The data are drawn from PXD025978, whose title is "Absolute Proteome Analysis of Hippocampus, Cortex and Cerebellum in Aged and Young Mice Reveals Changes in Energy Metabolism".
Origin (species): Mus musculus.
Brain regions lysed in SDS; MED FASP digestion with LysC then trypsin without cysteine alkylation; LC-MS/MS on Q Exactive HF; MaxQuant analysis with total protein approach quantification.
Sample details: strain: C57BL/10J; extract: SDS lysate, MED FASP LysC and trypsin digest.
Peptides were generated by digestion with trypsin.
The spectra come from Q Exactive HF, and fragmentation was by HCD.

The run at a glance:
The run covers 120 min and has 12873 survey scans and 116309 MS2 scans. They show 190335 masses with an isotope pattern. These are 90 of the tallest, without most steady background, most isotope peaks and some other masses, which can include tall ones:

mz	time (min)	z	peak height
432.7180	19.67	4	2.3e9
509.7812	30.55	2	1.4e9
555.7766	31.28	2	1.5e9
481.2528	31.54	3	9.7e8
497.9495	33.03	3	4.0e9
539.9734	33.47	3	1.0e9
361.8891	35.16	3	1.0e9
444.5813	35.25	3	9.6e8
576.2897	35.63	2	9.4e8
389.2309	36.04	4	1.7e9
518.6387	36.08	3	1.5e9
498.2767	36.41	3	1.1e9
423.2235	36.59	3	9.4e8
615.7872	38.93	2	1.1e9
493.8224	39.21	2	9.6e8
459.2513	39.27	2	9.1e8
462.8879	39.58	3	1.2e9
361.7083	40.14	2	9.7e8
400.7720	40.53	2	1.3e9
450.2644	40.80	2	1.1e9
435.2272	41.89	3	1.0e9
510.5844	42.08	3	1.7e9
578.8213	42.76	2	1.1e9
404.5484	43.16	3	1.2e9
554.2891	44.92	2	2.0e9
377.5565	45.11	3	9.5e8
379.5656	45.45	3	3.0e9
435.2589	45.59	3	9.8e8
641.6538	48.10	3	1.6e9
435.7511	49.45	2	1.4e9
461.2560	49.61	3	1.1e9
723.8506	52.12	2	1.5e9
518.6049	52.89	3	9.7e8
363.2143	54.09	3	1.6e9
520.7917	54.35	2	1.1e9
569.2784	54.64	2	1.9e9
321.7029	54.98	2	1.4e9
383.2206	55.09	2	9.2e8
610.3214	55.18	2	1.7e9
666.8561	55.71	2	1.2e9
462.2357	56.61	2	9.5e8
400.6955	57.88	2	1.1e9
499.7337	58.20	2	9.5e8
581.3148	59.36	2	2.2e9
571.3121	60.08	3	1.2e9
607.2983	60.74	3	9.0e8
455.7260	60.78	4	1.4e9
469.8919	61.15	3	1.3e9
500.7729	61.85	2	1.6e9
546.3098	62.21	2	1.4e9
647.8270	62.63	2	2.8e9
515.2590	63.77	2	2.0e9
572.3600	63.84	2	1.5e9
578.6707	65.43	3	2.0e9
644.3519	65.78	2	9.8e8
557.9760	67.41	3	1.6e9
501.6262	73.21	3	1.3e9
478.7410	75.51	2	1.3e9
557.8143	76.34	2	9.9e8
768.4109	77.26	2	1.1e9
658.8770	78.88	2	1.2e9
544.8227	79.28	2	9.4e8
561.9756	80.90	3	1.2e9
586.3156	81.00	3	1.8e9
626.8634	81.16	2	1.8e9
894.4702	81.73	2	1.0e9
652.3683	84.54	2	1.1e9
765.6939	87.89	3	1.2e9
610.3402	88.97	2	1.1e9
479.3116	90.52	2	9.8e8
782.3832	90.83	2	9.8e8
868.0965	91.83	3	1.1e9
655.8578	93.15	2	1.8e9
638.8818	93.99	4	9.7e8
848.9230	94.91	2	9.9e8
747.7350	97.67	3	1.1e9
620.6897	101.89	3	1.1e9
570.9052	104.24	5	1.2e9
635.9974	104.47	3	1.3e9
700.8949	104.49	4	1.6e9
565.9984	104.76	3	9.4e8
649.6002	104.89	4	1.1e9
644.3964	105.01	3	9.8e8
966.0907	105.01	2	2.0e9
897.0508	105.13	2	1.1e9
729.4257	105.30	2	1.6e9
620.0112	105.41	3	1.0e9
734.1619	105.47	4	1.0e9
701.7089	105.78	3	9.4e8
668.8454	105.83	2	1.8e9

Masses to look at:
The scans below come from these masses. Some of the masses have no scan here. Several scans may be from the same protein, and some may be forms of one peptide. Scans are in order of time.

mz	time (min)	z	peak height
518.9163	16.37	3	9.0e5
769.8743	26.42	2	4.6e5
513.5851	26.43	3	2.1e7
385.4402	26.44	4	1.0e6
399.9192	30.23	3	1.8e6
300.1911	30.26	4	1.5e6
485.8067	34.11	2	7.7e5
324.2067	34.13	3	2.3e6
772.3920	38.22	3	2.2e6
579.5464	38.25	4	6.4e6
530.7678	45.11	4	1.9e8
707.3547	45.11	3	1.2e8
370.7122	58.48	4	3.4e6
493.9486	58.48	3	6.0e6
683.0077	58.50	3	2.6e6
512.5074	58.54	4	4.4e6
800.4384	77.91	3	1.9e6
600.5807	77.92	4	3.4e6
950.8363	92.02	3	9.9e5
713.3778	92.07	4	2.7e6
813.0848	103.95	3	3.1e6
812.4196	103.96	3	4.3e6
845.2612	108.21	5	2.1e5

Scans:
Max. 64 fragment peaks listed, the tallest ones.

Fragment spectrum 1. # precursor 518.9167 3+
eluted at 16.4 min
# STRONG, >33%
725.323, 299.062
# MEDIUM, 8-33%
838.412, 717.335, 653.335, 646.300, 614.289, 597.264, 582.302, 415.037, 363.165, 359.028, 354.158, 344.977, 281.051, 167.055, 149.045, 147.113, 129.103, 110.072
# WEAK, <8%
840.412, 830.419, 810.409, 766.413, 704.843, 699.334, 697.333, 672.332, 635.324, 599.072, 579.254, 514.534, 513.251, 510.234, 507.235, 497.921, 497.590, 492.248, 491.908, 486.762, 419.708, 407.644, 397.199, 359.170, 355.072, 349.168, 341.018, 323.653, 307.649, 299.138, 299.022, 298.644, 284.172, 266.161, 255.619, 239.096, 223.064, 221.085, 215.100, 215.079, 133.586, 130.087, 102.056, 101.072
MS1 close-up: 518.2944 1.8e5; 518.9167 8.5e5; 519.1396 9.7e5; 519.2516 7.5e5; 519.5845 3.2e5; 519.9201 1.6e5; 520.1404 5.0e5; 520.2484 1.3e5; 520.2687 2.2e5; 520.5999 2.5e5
Peptide call: M[+15.9949]KSFWGRHM[+15.9949]SAGK (90%)
Protein: Predicted gene 2832 (Gm2832, A0AA74KT35)
Peaks accounted for: {"y1 +K": 147.113, "y6": 646.300, "y6²⁺": 323.653, "b3 +M[+15.9949]KS": 363.165, "b4 +F": 510.234, "b4²⁺": 255.619, "b9²⁺": 597.264, "y1-H2O": 129.103, "y1-NH3": 130.087, "imm(H)": 110.072}

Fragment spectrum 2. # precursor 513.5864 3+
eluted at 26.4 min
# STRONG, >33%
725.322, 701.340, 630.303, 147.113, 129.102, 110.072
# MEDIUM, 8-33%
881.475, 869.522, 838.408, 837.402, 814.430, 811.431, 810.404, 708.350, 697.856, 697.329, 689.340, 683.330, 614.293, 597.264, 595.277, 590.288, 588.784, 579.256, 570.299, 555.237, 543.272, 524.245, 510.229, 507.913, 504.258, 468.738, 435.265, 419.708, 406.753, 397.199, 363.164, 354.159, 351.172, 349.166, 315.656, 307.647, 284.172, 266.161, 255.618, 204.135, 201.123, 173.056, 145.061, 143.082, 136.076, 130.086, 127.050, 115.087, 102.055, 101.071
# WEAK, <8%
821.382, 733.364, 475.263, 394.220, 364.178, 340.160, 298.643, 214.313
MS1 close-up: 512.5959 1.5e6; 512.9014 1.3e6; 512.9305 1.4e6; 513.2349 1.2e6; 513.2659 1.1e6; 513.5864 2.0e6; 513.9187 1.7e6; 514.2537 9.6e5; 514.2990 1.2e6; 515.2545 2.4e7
Relative to scan 1, this peptide measures about 15.99 Da lighter. Recurring here: scan 1's b3, b4, b4²⁺ and y1. Moved by the same mass, divided by the ion's charge: that scan's y6 to 630.303, y6²⁺ to 315.656.
Peptide call: M[+15.9949]KSFWGRHMSAGK (85%)
Protein: Predicted gene 2832 (Gm2832, A0AA74KT35)
Peaks accounted for: {"y1 +K": 147.113, "y2 +G": 204.135, "y6": 630.303, "y6²⁺": 315.656, "y10²⁺": 588.784, "b3 +M[+15.9949]KS": 363.164, "b4 +F": 510.229, "b4²⁺": 255.618, "y1-H2O": 129.102, "y1-NH3": 130.086, "b6-CH4SO": 689.340, "precursor-NH3³⁺": 507.913, "imm(H)": 110.072}

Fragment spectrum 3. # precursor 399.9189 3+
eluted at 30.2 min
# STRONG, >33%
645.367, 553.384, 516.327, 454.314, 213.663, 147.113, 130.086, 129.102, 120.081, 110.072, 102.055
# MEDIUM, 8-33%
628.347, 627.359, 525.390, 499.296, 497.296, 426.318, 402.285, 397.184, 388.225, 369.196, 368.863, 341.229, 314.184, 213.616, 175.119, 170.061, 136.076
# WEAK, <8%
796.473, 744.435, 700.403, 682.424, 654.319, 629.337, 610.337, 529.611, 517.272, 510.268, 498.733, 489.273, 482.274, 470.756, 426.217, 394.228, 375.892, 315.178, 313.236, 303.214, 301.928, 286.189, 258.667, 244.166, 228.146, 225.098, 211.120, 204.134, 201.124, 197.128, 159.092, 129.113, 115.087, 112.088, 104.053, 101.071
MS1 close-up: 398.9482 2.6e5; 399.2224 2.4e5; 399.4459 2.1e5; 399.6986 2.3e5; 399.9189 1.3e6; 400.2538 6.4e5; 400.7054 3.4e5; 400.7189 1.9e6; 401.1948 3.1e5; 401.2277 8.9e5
Peptide call: ARLLVENVRK (99%)
Protein: CAP-Gly domain-containing linker protein 2 (Clip2, Q9Z0H8)
Peaks accounted for: {"y1 +K": 147.113, "y2 +R": 303.214, "y3 +V": 402.285, "y4 +N": 516.327, "y4²⁺": 258.667, "y5 +E": 645.367, "y6 +V": 744.435, "b2 +AR": 228.146, "b3 +L": 341.229, "b4 +L": 454.314, "b5 +V": 553.384, "b6 +E": 682.424, "b7 +N": 796.473, "y1-H2O": 129.102, "y1-NH3": 130.086, "y2-NH3": 286.189, "y4-NH3": 499.296, "y5-H2O": 627.359, "y5-NH3": 628.347, "y5-H2O²⁺": 314.184, "b2-NH3": 211.120, "a3": 313.236, "a4": 426.318, "a5": 525.390, "imm(E)": 102.055, "imm(R-NH3)": 112.088, "imm(R)": 129.113}

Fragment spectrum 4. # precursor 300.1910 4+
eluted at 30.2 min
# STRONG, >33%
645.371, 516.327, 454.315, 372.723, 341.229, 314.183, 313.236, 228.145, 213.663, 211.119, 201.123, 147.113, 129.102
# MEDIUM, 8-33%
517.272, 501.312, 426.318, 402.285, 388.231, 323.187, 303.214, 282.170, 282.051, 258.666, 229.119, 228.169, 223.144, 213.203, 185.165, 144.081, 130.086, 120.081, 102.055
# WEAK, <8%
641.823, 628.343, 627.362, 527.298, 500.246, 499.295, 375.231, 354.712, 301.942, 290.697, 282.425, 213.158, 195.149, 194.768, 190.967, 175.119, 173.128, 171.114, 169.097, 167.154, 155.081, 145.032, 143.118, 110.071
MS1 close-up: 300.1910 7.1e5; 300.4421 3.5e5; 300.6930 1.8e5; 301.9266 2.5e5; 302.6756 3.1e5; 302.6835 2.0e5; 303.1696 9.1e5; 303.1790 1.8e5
Same neutral mass as scan 3, at another charge and at about the same time. The peaks in common include that scan's b3, b4, y1, y2, y3, y4, y4²⁺ and y5.
Peptide call: ARLLVENVRK (99%)
Protein: CAP-Gly domain-containing linker protein 2 (Clip2, Q9Z0H8)
Peaks accounted for: {"y1 +K": 147.113, "y2 +R": 303.214, "y3 +V": 402.285, "y4 +N": 516.327, "y4²⁺": 258.666, "y5 +E": 645.371, "y5²⁺": 323.187, "y6²⁺ +V": 372.723, "b2 +AR": 228.145, "b3 +L": 341.229, "b4 +L": 454.315, "y1-H2O": 129.102, "y1-NH3": 130.086, "y4-NH3": 499.295, "y5-H2O": 627.362, "y5-NH3": 628.343, "y5-H2O²⁺": 314.183, "b2-NH3": 211.119, "a3": 313.236, "a4": 426.318, "int. LV-CO": 185.165, "int. VE-CO": 201.123, "int. LV": 213.158, "int. VE": 229.119, "imm(E)": 102.055}

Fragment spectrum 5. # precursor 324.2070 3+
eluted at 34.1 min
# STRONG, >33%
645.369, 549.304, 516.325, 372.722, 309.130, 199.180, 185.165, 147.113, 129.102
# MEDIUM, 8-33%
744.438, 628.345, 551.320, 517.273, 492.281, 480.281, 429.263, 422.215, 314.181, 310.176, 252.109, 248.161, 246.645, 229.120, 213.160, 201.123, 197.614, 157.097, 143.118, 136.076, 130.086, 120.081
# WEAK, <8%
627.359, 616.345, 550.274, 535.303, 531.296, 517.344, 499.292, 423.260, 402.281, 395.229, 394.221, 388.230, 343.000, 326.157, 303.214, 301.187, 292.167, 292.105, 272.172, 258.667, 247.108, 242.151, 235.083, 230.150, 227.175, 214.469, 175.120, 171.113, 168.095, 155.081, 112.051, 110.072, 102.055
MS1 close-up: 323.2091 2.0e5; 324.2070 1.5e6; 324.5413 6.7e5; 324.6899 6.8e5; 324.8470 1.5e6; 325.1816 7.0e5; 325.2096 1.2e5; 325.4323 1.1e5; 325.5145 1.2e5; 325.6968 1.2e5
Compared with scan 3, this peptide measures about 227.14 Da lighter. The peaks in common include that scan's y1, y2, y3, y4, y4²⁺, y5 and y6. Shifted by that mass: scan 3's b4 to 227.175 (b2 here).
Peptide call: LLVENVRK (99%)
Protein: CAP-Gly domain-containing linker protein 2 (Clip2, Q9Z0H8)
Peaks accounted for: {"y1 +K": 147.113, "y2 +R": 303.214, "y3 +V": 402.281, "y4 +N": 516.325, "y4²⁺": 258.667, "y5 +E": 645.369, "y6 +V": 744.438, "y6²⁺": 372.722, "y7²⁺ +L": 429.263, "b2 +LL": 227.175, "y1-H2O": 129.102, "y1-NH3": 130.086, "y5-H2O": 627.359, "y5-NH3": 628.345, "y5-H2O²⁺": 314.181, "b5-H2O": 551.320, "a2": 199.180, "imm(E)": 102.055}
Looks chimeric with: NHGIAGLYK (3+), giving b2 252.109, b3 309.130, y2 310.176, b4 422.215, y3 423.260, y4 480.281, b6 550.274

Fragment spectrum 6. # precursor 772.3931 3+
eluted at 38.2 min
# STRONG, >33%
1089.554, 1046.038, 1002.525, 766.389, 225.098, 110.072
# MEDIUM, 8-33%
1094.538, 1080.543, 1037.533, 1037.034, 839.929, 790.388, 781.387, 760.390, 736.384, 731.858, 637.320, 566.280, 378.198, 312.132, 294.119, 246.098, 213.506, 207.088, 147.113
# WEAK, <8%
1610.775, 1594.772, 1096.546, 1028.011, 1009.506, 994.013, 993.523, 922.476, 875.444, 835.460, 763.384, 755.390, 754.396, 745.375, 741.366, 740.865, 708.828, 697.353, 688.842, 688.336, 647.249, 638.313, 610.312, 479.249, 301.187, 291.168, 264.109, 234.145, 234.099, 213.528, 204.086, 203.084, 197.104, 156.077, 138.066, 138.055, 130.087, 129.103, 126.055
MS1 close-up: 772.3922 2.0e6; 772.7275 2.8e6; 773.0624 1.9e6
Peptide call: HSSPVGRPSVGSASSSVVASTSGSK (99%)
Protein: CAP-Gly domain-containing linker protein 2 (Clip2, Q9Z0H8)
Peaks accounted for: {"y1 +K": 147.113, "y2 +S": 234.145, "y3 +G": 291.168, "y4 +S": 378.198, "y5 +T": 479.249, "y6 +S": 566.280, "y7 +A": 637.320, "y8 +V": 736.384, "y9 +V": 835.460, "y10 +S": 922.476, "y11 +S": 1009.506, "y12 +S": 1096.546, "y18": 1594.772, "y22²⁺": 1002.525, "y23²⁺ +S": 1046.038, "y24²⁺ +S": 1089.554, "b2 +HS": 225.098, "b3 +S": 312.132, "b13²⁺": 610.312, "b15²⁺ +SS": 697.353, "b16²⁺ +S": 740.865, "b17²⁺ +V": 790.388, "b18²⁺ +V": 839.929, "b19²⁺ +A": 875.444, "y1-H2O": 129.103, "y1-NH3": 130.087, "y22-H2O²⁺": 993.523, "y22-NH3²⁺": 994.013, "y23-H2O²⁺": 1037.034, "y23-NH3²⁺": 1037.533, "y24-H2O²⁺": 1080.543, "b2-H2O": 207.088, "b3-H2O": 294.119, "b15-H2O²⁺": 688.336, "b15-NH3²⁺": 688.842, "b16-H2O²⁺": 731.858, "b17-H2O²⁺": 781.387, "a2": 197.104, "precursor-H2O³⁺": 766.389, "imm(H)": 110.072, "b16²⁺ isotope": 741.366}

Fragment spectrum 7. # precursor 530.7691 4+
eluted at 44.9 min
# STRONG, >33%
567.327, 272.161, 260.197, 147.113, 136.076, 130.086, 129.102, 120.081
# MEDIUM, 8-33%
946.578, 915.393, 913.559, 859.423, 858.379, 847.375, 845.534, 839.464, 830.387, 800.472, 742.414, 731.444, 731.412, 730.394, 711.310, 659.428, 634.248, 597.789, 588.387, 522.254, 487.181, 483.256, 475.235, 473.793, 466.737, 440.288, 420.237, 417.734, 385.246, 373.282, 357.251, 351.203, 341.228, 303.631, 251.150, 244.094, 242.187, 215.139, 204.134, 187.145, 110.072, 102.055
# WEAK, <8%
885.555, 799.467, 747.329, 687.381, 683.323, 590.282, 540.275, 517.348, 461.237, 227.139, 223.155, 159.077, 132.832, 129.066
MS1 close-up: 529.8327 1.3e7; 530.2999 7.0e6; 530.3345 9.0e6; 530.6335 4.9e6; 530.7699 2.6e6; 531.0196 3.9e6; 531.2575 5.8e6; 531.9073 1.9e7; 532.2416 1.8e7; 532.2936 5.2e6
Peptide call: HLGRAELGMNDSPSQSPPVK (90%)
Protein: Acetyl-coenzyme A synthetase, cytoplasmic (Acss2, Q9QXG4)
Peaks accounted for: {"y1 +K": 147.113, "y4 +PPV": 440.288, "y7 +SQS": 742.414, "y8 +P": 839.464, "y8²⁺": 420.237, "b2 +HL": 251.150, "b8²⁺": 417.734, "b9²⁺ +M": 483.256, "b10²⁺ +N": 540.275, "b11²⁺ +D": 597.789, "y1-H2O": 129.102, "y1-NH3": 130.086, "a2": 223.155, "imm(E)": 102.055, "imm(H)": 110.072}
Looks chimeric with: RLAPEYEAAATRLK (3+), giving y2 260.197, b3 341.228, y4 517.348, b5 567.327, y5 588.387, b6 730.394

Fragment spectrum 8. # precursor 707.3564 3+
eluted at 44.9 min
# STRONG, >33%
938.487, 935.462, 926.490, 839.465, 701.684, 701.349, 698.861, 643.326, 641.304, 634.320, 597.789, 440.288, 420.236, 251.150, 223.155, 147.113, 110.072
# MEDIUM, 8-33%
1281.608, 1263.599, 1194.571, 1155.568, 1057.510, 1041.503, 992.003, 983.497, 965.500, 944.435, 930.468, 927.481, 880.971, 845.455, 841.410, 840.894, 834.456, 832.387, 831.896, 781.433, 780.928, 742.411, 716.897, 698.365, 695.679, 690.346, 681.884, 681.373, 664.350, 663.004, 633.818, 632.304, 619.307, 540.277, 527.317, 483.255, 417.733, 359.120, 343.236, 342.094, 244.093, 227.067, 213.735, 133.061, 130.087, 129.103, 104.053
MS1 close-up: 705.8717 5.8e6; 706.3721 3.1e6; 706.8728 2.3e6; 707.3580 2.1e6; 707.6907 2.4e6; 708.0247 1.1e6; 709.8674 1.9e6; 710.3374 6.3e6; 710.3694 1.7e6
The same neutral mass as scan 7, at another charge and at about the same time. The peaks in common include scan 7's b9²⁺, b10²⁺, b11²⁺, y1, y4, y7, y8 and y8²⁺.
Peptide call: HLGRAELGMNDSPSQSPPVK (99%)
Protein: Acetyl-coenzyme A synthetase, cytoplasmic (Acss2, Q9QXG4)
Peaks accounted for: {"y1 +K": 147.113, "y3 +PV": 343.236, "y4 +P": 440.288, "y5 +S": 527.317, "y7 +SQ": 742.411, "y8 +P": 839.465, "y8²⁺": 420.236, "y9 +S": 926.490, "y11 +ND": 1155.568, "y18²⁺": 935.462, "y19²⁺ +L": 992.003, "b2 +HL": 251.150, "b6": 664.350, "b8 +LG": 834.456, "b8²⁺": 417.733, "b9 +M": 965.500, "b9²⁺": 483.255, "b10²⁺ +N": 540.277, "b11 +D": 1194.571, "b11²⁺": 597.789, "b12 +S": 1281.608, "b12²⁺": 641.304, "b16²⁺": 840.894, "y1-H2O": 129.103, "y1-NH3": 130.087, "y19-NH3²⁺": 983.497, "b12-H2O": 1263.599, "b12-H2O²⁺": 632.304, "b16-NH3²⁺": 832.387, "a2": 223.155, "precursor-H2O³⁺": 701.349, "precursor-NH3³⁺": 701.684, "imm(M)": 104.053, "imm(H)": 110.072}

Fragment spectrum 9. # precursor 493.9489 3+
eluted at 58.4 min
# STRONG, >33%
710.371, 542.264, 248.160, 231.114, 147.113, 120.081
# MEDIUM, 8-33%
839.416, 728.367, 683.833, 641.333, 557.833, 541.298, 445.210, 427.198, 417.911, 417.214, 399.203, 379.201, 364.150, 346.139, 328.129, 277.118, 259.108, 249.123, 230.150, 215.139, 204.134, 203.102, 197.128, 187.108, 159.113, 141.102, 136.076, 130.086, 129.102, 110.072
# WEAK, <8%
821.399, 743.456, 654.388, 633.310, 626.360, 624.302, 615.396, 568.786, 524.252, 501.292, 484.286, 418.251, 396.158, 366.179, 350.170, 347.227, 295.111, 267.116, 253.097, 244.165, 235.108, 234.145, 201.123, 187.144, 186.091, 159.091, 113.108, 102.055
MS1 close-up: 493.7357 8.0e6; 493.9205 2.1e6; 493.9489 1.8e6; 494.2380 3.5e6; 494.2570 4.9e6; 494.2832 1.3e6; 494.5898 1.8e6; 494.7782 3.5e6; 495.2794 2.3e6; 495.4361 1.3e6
Peptide call: DLHLGDRVLVGGTK (90%)
Protein: CAP-Gly domain-containing linker protein 2 (Clip2, Q9Z0H8)
Peaks accounted for: {"y1 +K": 147.113, "y2 +T": 248.160, "y10²⁺": 501.292, "y11²⁺ +L": 557.833, "y12²⁺ +H": 626.360, "y12³⁺": 417.911, "b3 +DLH": 366.179, "y1-H2O": 129.102, "y1-NH3": 130.086, "y2-H2O": 230.150, "a2": 201.123, "imm(H)": 110.072}

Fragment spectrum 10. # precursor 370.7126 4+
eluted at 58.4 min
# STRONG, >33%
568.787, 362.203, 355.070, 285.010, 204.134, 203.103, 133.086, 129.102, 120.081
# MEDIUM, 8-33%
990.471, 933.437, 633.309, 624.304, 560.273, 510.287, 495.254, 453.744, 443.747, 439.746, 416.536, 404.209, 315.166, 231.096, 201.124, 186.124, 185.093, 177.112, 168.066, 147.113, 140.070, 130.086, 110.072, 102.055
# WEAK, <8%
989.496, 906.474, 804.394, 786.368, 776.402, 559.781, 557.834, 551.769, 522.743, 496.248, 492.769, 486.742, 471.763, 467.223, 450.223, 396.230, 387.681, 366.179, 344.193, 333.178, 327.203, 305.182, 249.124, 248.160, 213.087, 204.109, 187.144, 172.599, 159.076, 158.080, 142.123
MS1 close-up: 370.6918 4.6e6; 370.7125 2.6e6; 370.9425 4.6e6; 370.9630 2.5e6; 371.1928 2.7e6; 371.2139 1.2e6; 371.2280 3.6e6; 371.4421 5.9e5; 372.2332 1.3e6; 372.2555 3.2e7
The same neutral mass as scan 9, in a different charge state and at about the same time. Recurring here: scan 9's b3, y1, y2 and y11²⁺.
Peptide call: DLHLGDRVLVGGTK (99%)
Protein: CAP-Gly domain-containing linker protein 2 (Clip2, Q9Z0H8)
Peaks accounted for: {"y1 +K": 147.113, "y2 +T": 248.160, "y3 +G": 305.182, "y4 +G": 362.203, "y11²⁺": 557.834, "b3 +DLH": 366.179, "b7²⁺": 404.209, "b8 +V": 906.474, "b8²⁺": 453.744, "b9²⁺ +L": 510.287, "y1-H2O": 129.102, "y1-NH3": 130.086, "y4-H2O": 344.193, "y4-H2O²⁺": 172.599, "a2": 201.124, "int. VGGT": 315.166, "int. LVGG": 327.203, "imm(H)": 110.072}

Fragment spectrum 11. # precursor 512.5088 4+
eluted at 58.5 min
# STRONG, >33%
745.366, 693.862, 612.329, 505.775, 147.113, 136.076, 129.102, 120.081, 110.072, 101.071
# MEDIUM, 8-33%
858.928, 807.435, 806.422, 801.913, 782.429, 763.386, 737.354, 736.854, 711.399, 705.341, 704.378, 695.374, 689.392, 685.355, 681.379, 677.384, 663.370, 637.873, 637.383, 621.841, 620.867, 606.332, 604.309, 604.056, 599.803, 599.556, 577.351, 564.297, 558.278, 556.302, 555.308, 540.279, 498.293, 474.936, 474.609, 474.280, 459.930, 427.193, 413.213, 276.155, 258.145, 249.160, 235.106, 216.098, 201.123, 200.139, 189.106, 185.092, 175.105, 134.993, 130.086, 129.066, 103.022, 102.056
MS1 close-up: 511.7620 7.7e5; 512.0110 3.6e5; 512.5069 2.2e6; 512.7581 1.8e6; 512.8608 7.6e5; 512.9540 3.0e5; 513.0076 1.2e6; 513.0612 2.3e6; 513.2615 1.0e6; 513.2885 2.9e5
Peptide call: GATTNICYNVLDRNVHEK (99%)
Protein: Acetyl-coenzyme A synthetase, cytoplasmic (Acss2, Q9QXG4)
Peaks accounted for: {"y1 +K": 147.113, "y2 +E": 276.155, "y3 +H": 413.213, "y6 +RNV": 782.429, "y8²⁺ +LD": 505.775, "y9²⁺ +V": 555.308, "y10²⁺ +N": 612.329, "y11²⁺ +Y": 693.862, "y12²⁺ +C": 745.366, "y13²⁺ +I": 801.913, "y14²⁺ +N": 858.928, "b2 +GA": 129.066, "y1-H2O": 129.102, "y1-NH3": 130.086, "y2-H2O": 258.145, "y11-NH3²⁺": 685.355, "y12-NH3²⁺": 736.854, "b5-H2O": 427.193, "b6-H2O": 540.279, "a2": 101.071, "int. TN": 216.098, "imm(E)": 102.056, "imm(H)": 110.072, "imm(Y)": 136.076, "y12-NH3²⁺ isotope": 737.354}

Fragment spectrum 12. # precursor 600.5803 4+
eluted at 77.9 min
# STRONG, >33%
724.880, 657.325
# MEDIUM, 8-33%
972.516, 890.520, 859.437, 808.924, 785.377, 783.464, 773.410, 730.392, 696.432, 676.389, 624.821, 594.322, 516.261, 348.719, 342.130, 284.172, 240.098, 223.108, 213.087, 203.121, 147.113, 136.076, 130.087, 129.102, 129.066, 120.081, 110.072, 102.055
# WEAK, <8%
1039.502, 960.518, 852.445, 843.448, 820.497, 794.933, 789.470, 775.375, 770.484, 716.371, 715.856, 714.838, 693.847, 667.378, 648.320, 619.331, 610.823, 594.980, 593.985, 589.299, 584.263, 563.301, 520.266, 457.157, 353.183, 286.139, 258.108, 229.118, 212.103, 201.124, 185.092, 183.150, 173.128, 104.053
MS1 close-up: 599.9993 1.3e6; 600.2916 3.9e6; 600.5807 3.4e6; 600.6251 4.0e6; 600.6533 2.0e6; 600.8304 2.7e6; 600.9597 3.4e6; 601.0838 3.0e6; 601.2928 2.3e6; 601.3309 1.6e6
Peptide call: SLSEQRRYSLIDPASPPELLK (90%)
Protein: CAP-Gly domain-containing linker protein 2 (Clip2, Q9Z0H8)
Peaks accounted for: {"y1 +K": 147.113, "y6": 696.432, "y6²⁺": 348.719, "y7 +S": 783.464, "b2 +SL": 201.124, "b10²⁺": 610.823, "b12²⁺ +ID": 724.880, "b13²⁺ +P": 773.410, "b14²⁺ +A": 808.924, "b15²⁺ +S": 852.445, "y1-H2O": 129.102, "y1-NH3": 130.087, "b12-NH3²⁺": 716.371, "a2": 173.128, "int. PASP": 353.183, "imm(E)": 102.055, "imm(Y)": 136.076}

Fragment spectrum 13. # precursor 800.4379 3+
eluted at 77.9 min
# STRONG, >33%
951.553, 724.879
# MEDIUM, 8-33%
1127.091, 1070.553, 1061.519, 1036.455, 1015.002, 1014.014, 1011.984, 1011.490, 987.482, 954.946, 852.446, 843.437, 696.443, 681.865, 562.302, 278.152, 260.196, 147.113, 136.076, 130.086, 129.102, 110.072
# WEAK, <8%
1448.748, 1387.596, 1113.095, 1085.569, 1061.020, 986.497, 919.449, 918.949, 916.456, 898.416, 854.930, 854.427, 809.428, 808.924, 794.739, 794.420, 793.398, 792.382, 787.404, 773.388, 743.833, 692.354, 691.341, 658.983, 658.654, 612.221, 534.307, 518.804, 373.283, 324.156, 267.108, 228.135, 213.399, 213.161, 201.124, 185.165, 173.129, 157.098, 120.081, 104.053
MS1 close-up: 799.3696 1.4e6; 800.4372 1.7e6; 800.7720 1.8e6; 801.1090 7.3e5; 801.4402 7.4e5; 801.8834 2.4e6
The same neutral mass as scan 12, in a different charge state and at about the same time. Recurring here: that scan's b2, b12²⁺, b14²⁺, b15²⁺ and y1.
Peptide call: SLSEQRRYSLIDPASPPELLK (90%)
Protein: CAP-Gly domain-containing linker protein 2 (Clip2, Q9Z0H8)
Peaks accounted for: {"y1 +K": 147.113, "y2 +L": 260.196, "y3 +L": 373.283, "y9": 951.553, "b2 +SL": 201.124, "b12": 1448.748, "b12²⁺": 724.879, "b14²⁺ +PA": 808.924, "b15²⁺ +S": 852.446, "b18²⁺ +PPE": 1014.014, "b19²⁺ +L": 1070.553, "b20²⁺ +L": 1127.091, "y1-H2O": 129.102, "y1-NH3": 130.086, "b15-H2O²⁺": 843.437, "a2": 173.129, "int. PPE": 324.156, "imm(Y)": 136.076, "b14²⁺ isotope": 809.428}

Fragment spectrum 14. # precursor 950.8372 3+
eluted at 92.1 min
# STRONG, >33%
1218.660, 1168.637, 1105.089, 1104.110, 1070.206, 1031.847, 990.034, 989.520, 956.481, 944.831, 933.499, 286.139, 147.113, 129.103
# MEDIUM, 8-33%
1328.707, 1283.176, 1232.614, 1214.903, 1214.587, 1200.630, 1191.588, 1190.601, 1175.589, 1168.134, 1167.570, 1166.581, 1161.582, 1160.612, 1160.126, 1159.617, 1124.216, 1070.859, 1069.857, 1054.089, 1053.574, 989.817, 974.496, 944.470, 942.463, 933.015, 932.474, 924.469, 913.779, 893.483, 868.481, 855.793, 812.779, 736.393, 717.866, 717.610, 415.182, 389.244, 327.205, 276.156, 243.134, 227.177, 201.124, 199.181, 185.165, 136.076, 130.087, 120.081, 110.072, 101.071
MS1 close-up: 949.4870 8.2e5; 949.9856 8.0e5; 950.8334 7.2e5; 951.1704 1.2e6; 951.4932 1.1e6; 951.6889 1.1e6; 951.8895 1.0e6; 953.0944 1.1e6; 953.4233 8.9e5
Peptide call: GDLETQTQLEHARIGELEQSLLLEK (90%)
Protein: CAP-Gly domain-containing linker protein 2 (Clip2, Q9Z0H8)
Peaks accounted for: {"y1 +K": 147.113, "y2 +E": 276.156, "y3 +L": 389.244, "y15²⁺": 868.481, "y16²⁺ +E": 933.015, "y18²⁺ +QL": 1053.574, "y19²⁺ +T": 1104.110, "y20²⁺ +Q": 1168.134, "y21²⁺ +T": 1218.660, "y22²⁺ +E": 1283.176, "y22³⁺": 855.793, "y23³⁺ +L": 893.483, "b3 +GDL": 286.139, "b4 +E": 415.182, "y1-H2O": 129.103, "y1-NH3": 130.087, "y20-NH3²⁺": 1159.617, "b21-NH3²⁺": 1166.581, "precursor-H2O³⁺": 944.831, "imm(Q)": 101.071, "imm(H)": 110.072, "y20-NH3²⁺ isotope": 1160.126, "y20²⁺ isotope": 1168.637}

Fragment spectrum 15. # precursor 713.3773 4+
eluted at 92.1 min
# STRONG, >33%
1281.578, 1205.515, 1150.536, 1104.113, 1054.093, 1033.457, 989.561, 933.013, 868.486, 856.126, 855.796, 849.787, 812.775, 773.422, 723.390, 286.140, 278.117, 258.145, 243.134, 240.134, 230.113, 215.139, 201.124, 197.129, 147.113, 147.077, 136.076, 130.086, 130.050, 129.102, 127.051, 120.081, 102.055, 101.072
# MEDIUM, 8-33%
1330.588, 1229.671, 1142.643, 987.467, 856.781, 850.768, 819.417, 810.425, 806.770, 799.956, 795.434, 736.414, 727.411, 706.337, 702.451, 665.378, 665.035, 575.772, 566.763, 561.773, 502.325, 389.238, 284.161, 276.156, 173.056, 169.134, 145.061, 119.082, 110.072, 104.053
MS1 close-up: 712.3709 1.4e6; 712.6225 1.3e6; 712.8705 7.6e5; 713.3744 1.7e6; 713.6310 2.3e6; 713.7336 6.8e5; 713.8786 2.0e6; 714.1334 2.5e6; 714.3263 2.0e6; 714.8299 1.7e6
Same neutral mass as scan 14, at another charge and at about the same time. Shared peaks include scan 14's b3, y1, y2, y3, y15²⁺, y16²⁺, y19²⁺ and y22³⁺.
Peptide call: GDLETQTQLEHARIGELEQSLLLEK (99%)
Protein: CAP-Gly domain-containing linker protein 2 (Clip2, Q9Z0H8)
Peaks accounted for: {"y1 +K": 147.113, "y2 +E": 276.156, "y3 +L": 389.238, "y4 +L": 502.325, "y6 +SL": 702.451, "y14²⁺": 799.956, "y15²⁺ +H": 868.486, "y16²⁺ +E": 933.013, "y17²⁺ +L": 989.561, "y19²⁺ +TQ": 1104.113, "y19³⁺": 736.414, "y21³⁺ +TQ": 812.775, "y22³⁺ +E": 855.796, "b2 +GD": 173.056, "b3 +L": 286.140, "y1-H2O": 129.102, "y1-NH3": 130.086, "a2": 145.061, "a3": 258.145, "imm(Q)": 101.072, "imm(E)": 102.055, "imm(H)": 110.072, "y22³⁺ isotope": 856.126}

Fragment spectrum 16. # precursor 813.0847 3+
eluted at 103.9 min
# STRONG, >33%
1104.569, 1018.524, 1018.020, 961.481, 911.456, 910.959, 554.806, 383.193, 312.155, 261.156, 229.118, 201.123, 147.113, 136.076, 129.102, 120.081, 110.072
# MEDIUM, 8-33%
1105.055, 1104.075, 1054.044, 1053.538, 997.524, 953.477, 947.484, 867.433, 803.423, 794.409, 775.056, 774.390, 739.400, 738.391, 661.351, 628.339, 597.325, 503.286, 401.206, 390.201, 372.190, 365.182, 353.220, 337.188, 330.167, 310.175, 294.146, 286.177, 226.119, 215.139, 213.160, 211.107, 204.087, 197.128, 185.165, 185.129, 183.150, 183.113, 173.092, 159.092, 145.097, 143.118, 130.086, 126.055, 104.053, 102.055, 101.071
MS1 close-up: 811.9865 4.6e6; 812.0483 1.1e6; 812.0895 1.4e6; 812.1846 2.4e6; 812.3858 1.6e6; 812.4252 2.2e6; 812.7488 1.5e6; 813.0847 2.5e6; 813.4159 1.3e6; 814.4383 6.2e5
Peptide call: EVTALTSQMDMLRAQVSALENK at M+2 (99%)
Protein: CAP-Gly domain-containing linker protein 2 (Clip2, Q9Z0H8)
Peaks accounted for: {"y1 +K": 147.113, "y2 +N": 261.156, "y3 +E": 390.201, "y4 +L": 503.286, "y6 +SA": 661.351, "y14²⁺": 803.423, "y15²⁺ +Q": 867.433, "y16²⁺ +S": 910.959, "y18²⁺ +LT": 1018.020, "y19²⁺ +A": 1053.538, "y20²⁺ +T": 1104.075, "b2 +EV": 229.118, "b3 +T": 330.167, "b4 +A": 401.206, "b9": 961.481, "b14²⁺": 774.390, "y1-H2O": 129.102, "y1-NH3": 130.086, "y3-H2O": 372.190, "y14-H2O²⁺": 794.409, "b2-H2O": 211.107, "b3-H2O": 312.155, "b4-H2O": 383.193, "b6-H2O": 597.325, "a1": 102.055, "a2": 201.123, "int. TA-CO": 145.097, "int. TA": 173.092, "int. AL": 185.129, "int. LT-H2O": 197.128, "int. LT": 215.139, "int. TAL": 286.177, "imm(Q)": 101.071, "imm(M)": 104.053, "y16²⁺ isotope": 911.456, "y18²⁺ isotope": 1018.524, "y19²⁺ isotope": 1054.044, "y20²⁺ isotope": 1104.569}

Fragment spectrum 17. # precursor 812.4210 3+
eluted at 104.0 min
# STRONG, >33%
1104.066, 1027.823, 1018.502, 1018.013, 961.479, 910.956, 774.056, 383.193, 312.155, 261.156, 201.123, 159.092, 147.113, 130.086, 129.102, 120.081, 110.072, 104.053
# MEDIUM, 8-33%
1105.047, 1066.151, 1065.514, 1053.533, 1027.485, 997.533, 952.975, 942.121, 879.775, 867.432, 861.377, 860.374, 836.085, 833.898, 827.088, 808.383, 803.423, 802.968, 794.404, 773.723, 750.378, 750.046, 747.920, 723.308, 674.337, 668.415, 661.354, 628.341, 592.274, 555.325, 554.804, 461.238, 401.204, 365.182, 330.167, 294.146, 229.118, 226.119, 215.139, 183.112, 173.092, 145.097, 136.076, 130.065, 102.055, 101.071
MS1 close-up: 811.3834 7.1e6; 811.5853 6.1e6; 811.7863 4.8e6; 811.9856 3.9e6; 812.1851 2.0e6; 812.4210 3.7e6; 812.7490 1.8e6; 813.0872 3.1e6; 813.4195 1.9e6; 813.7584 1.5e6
Peptide call: EVTALTSQMDMLRAQVSALENK (90%)
Protein: CAP-Gly domain-containing linker protein 2 (Clip2, Q9Z0H8)
Peaks accounted for: {"y1 +K": 147.113, "y2 +N": 261.156, "y6": 661.354, "y15²⁺": 867.432, "y16²⁺ +S": 910.956, "y18²⁺ +LT": 1018.013, "y19²⁺ +A": 1053.533, "y20²⁺ +T": 1104.066, "b2 +EV": 229.118, "b3 +T": 330.167, "b4 +A": 401.204, "b9": 961.479, "y1-H2O": 129.102, "y1-NH3": 130.086, "y14-H2O²⁺": 794.404, "y17-NH3²⁺": 952.975, "b3-H2O": 312.155, "b4-H2O": 383.193, "a1": 102.055, "a2": 201.123, "int. TA-CO": 145.097, "int. TA": 173.092, "int. LT": 215.139, "imm(Q)": 101.071, "imm(M)": 104.053}

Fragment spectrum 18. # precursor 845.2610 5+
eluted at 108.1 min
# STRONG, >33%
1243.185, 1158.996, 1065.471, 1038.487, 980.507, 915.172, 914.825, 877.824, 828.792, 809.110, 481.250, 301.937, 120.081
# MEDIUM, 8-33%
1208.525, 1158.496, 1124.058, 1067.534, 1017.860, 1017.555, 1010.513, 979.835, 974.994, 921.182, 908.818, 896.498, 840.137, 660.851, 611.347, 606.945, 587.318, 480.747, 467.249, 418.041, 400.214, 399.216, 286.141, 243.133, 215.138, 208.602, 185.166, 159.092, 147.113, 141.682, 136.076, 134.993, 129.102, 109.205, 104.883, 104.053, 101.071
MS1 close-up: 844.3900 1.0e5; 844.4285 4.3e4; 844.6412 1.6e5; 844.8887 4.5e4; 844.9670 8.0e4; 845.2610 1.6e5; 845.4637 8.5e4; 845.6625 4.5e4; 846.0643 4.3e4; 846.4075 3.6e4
Peptide call: no peptide assigned

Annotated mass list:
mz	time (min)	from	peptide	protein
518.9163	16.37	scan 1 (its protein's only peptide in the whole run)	M[+15.9949]KSFWGRHM[+15.9949]SAGK	Predicted gene 2832 (A0AA74KT35) (rests on one peptide)
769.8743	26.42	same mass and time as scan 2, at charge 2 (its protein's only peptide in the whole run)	M[+15.9949]KSFWGRHMSAGK	Predicted gene 2832 (A0AA74KT35) (rests on one peptide)
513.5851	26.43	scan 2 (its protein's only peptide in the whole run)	M[+15.9949]KSFWGRHMSAGK	Predicted gene 2832 (A0AA74KT35) (rests on one peptide)
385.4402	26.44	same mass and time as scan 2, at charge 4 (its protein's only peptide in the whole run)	M[+15.9949]KSFWGRHMSAGK	Predicted gene 2832 (A0AA74KT35) (rests on one peptide)
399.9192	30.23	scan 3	ARLLVENVRK	Clip2
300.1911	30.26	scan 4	ARLLVENVRK	Clip2
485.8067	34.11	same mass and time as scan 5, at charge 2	LLVENVRK	Clip2
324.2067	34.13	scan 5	LLVENVRK	Clip2
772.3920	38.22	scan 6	HSSPVGRPSVGSASSSVVASTSGSK	Clip2
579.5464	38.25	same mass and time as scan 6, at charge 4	HSSPVGRPSVGSASSSVVASTSGSK	Clip2
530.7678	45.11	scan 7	HLGRAELGMNDSPSQSPPVK	Acss2
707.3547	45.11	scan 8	HLGRAELGMNDSPSQSPPVK	Acss2
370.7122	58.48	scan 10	DLHLGDRVLVGGTK	Clip2
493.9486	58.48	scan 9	DLHLGDRVLVGGTK	Clip2
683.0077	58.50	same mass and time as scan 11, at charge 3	GATTNICYNVLDRNVHEK	Acss2
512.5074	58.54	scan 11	GATTNICYNVLDRNVHEK	Acss2
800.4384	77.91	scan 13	SLSEQRRYSLIDPASPPELLK	Clip2
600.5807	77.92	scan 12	SLSEQRRYSLIDPASPPELLK	Clip2
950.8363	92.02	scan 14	GDLETQTQLEHARIGELEQSLLLEK	Clip2
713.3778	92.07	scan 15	GDLETQTQLEHARIGELEQSLLLEK	Clip2
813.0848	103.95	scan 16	EVTALTSQMDMLRAQVSALENK at M+2	Clip2
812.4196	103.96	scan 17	EVTALTSQMDMLRAQVSALENK	Clip2
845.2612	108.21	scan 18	unknown	-

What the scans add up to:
- Scans 3, 4, 5, 6, 9, 10, 12, 13, 14, 15, 16 and 17: 7 peptides of CAP-Gly domain-containing linker protein 2 (Clip2, Q9Z0H8). These scans cover residues 16-40, 219-232, 418-427, 458-482, 839-860 and 966-986 of its 1047 residues.
- Scans 7, 8 and 11: 2 peptides of Acetyl-coenzyme A synthetase, cytoplasmic (Acss2, Q9QXG4). These scans cover residues 98-115 and 252-271 of its 701 residues.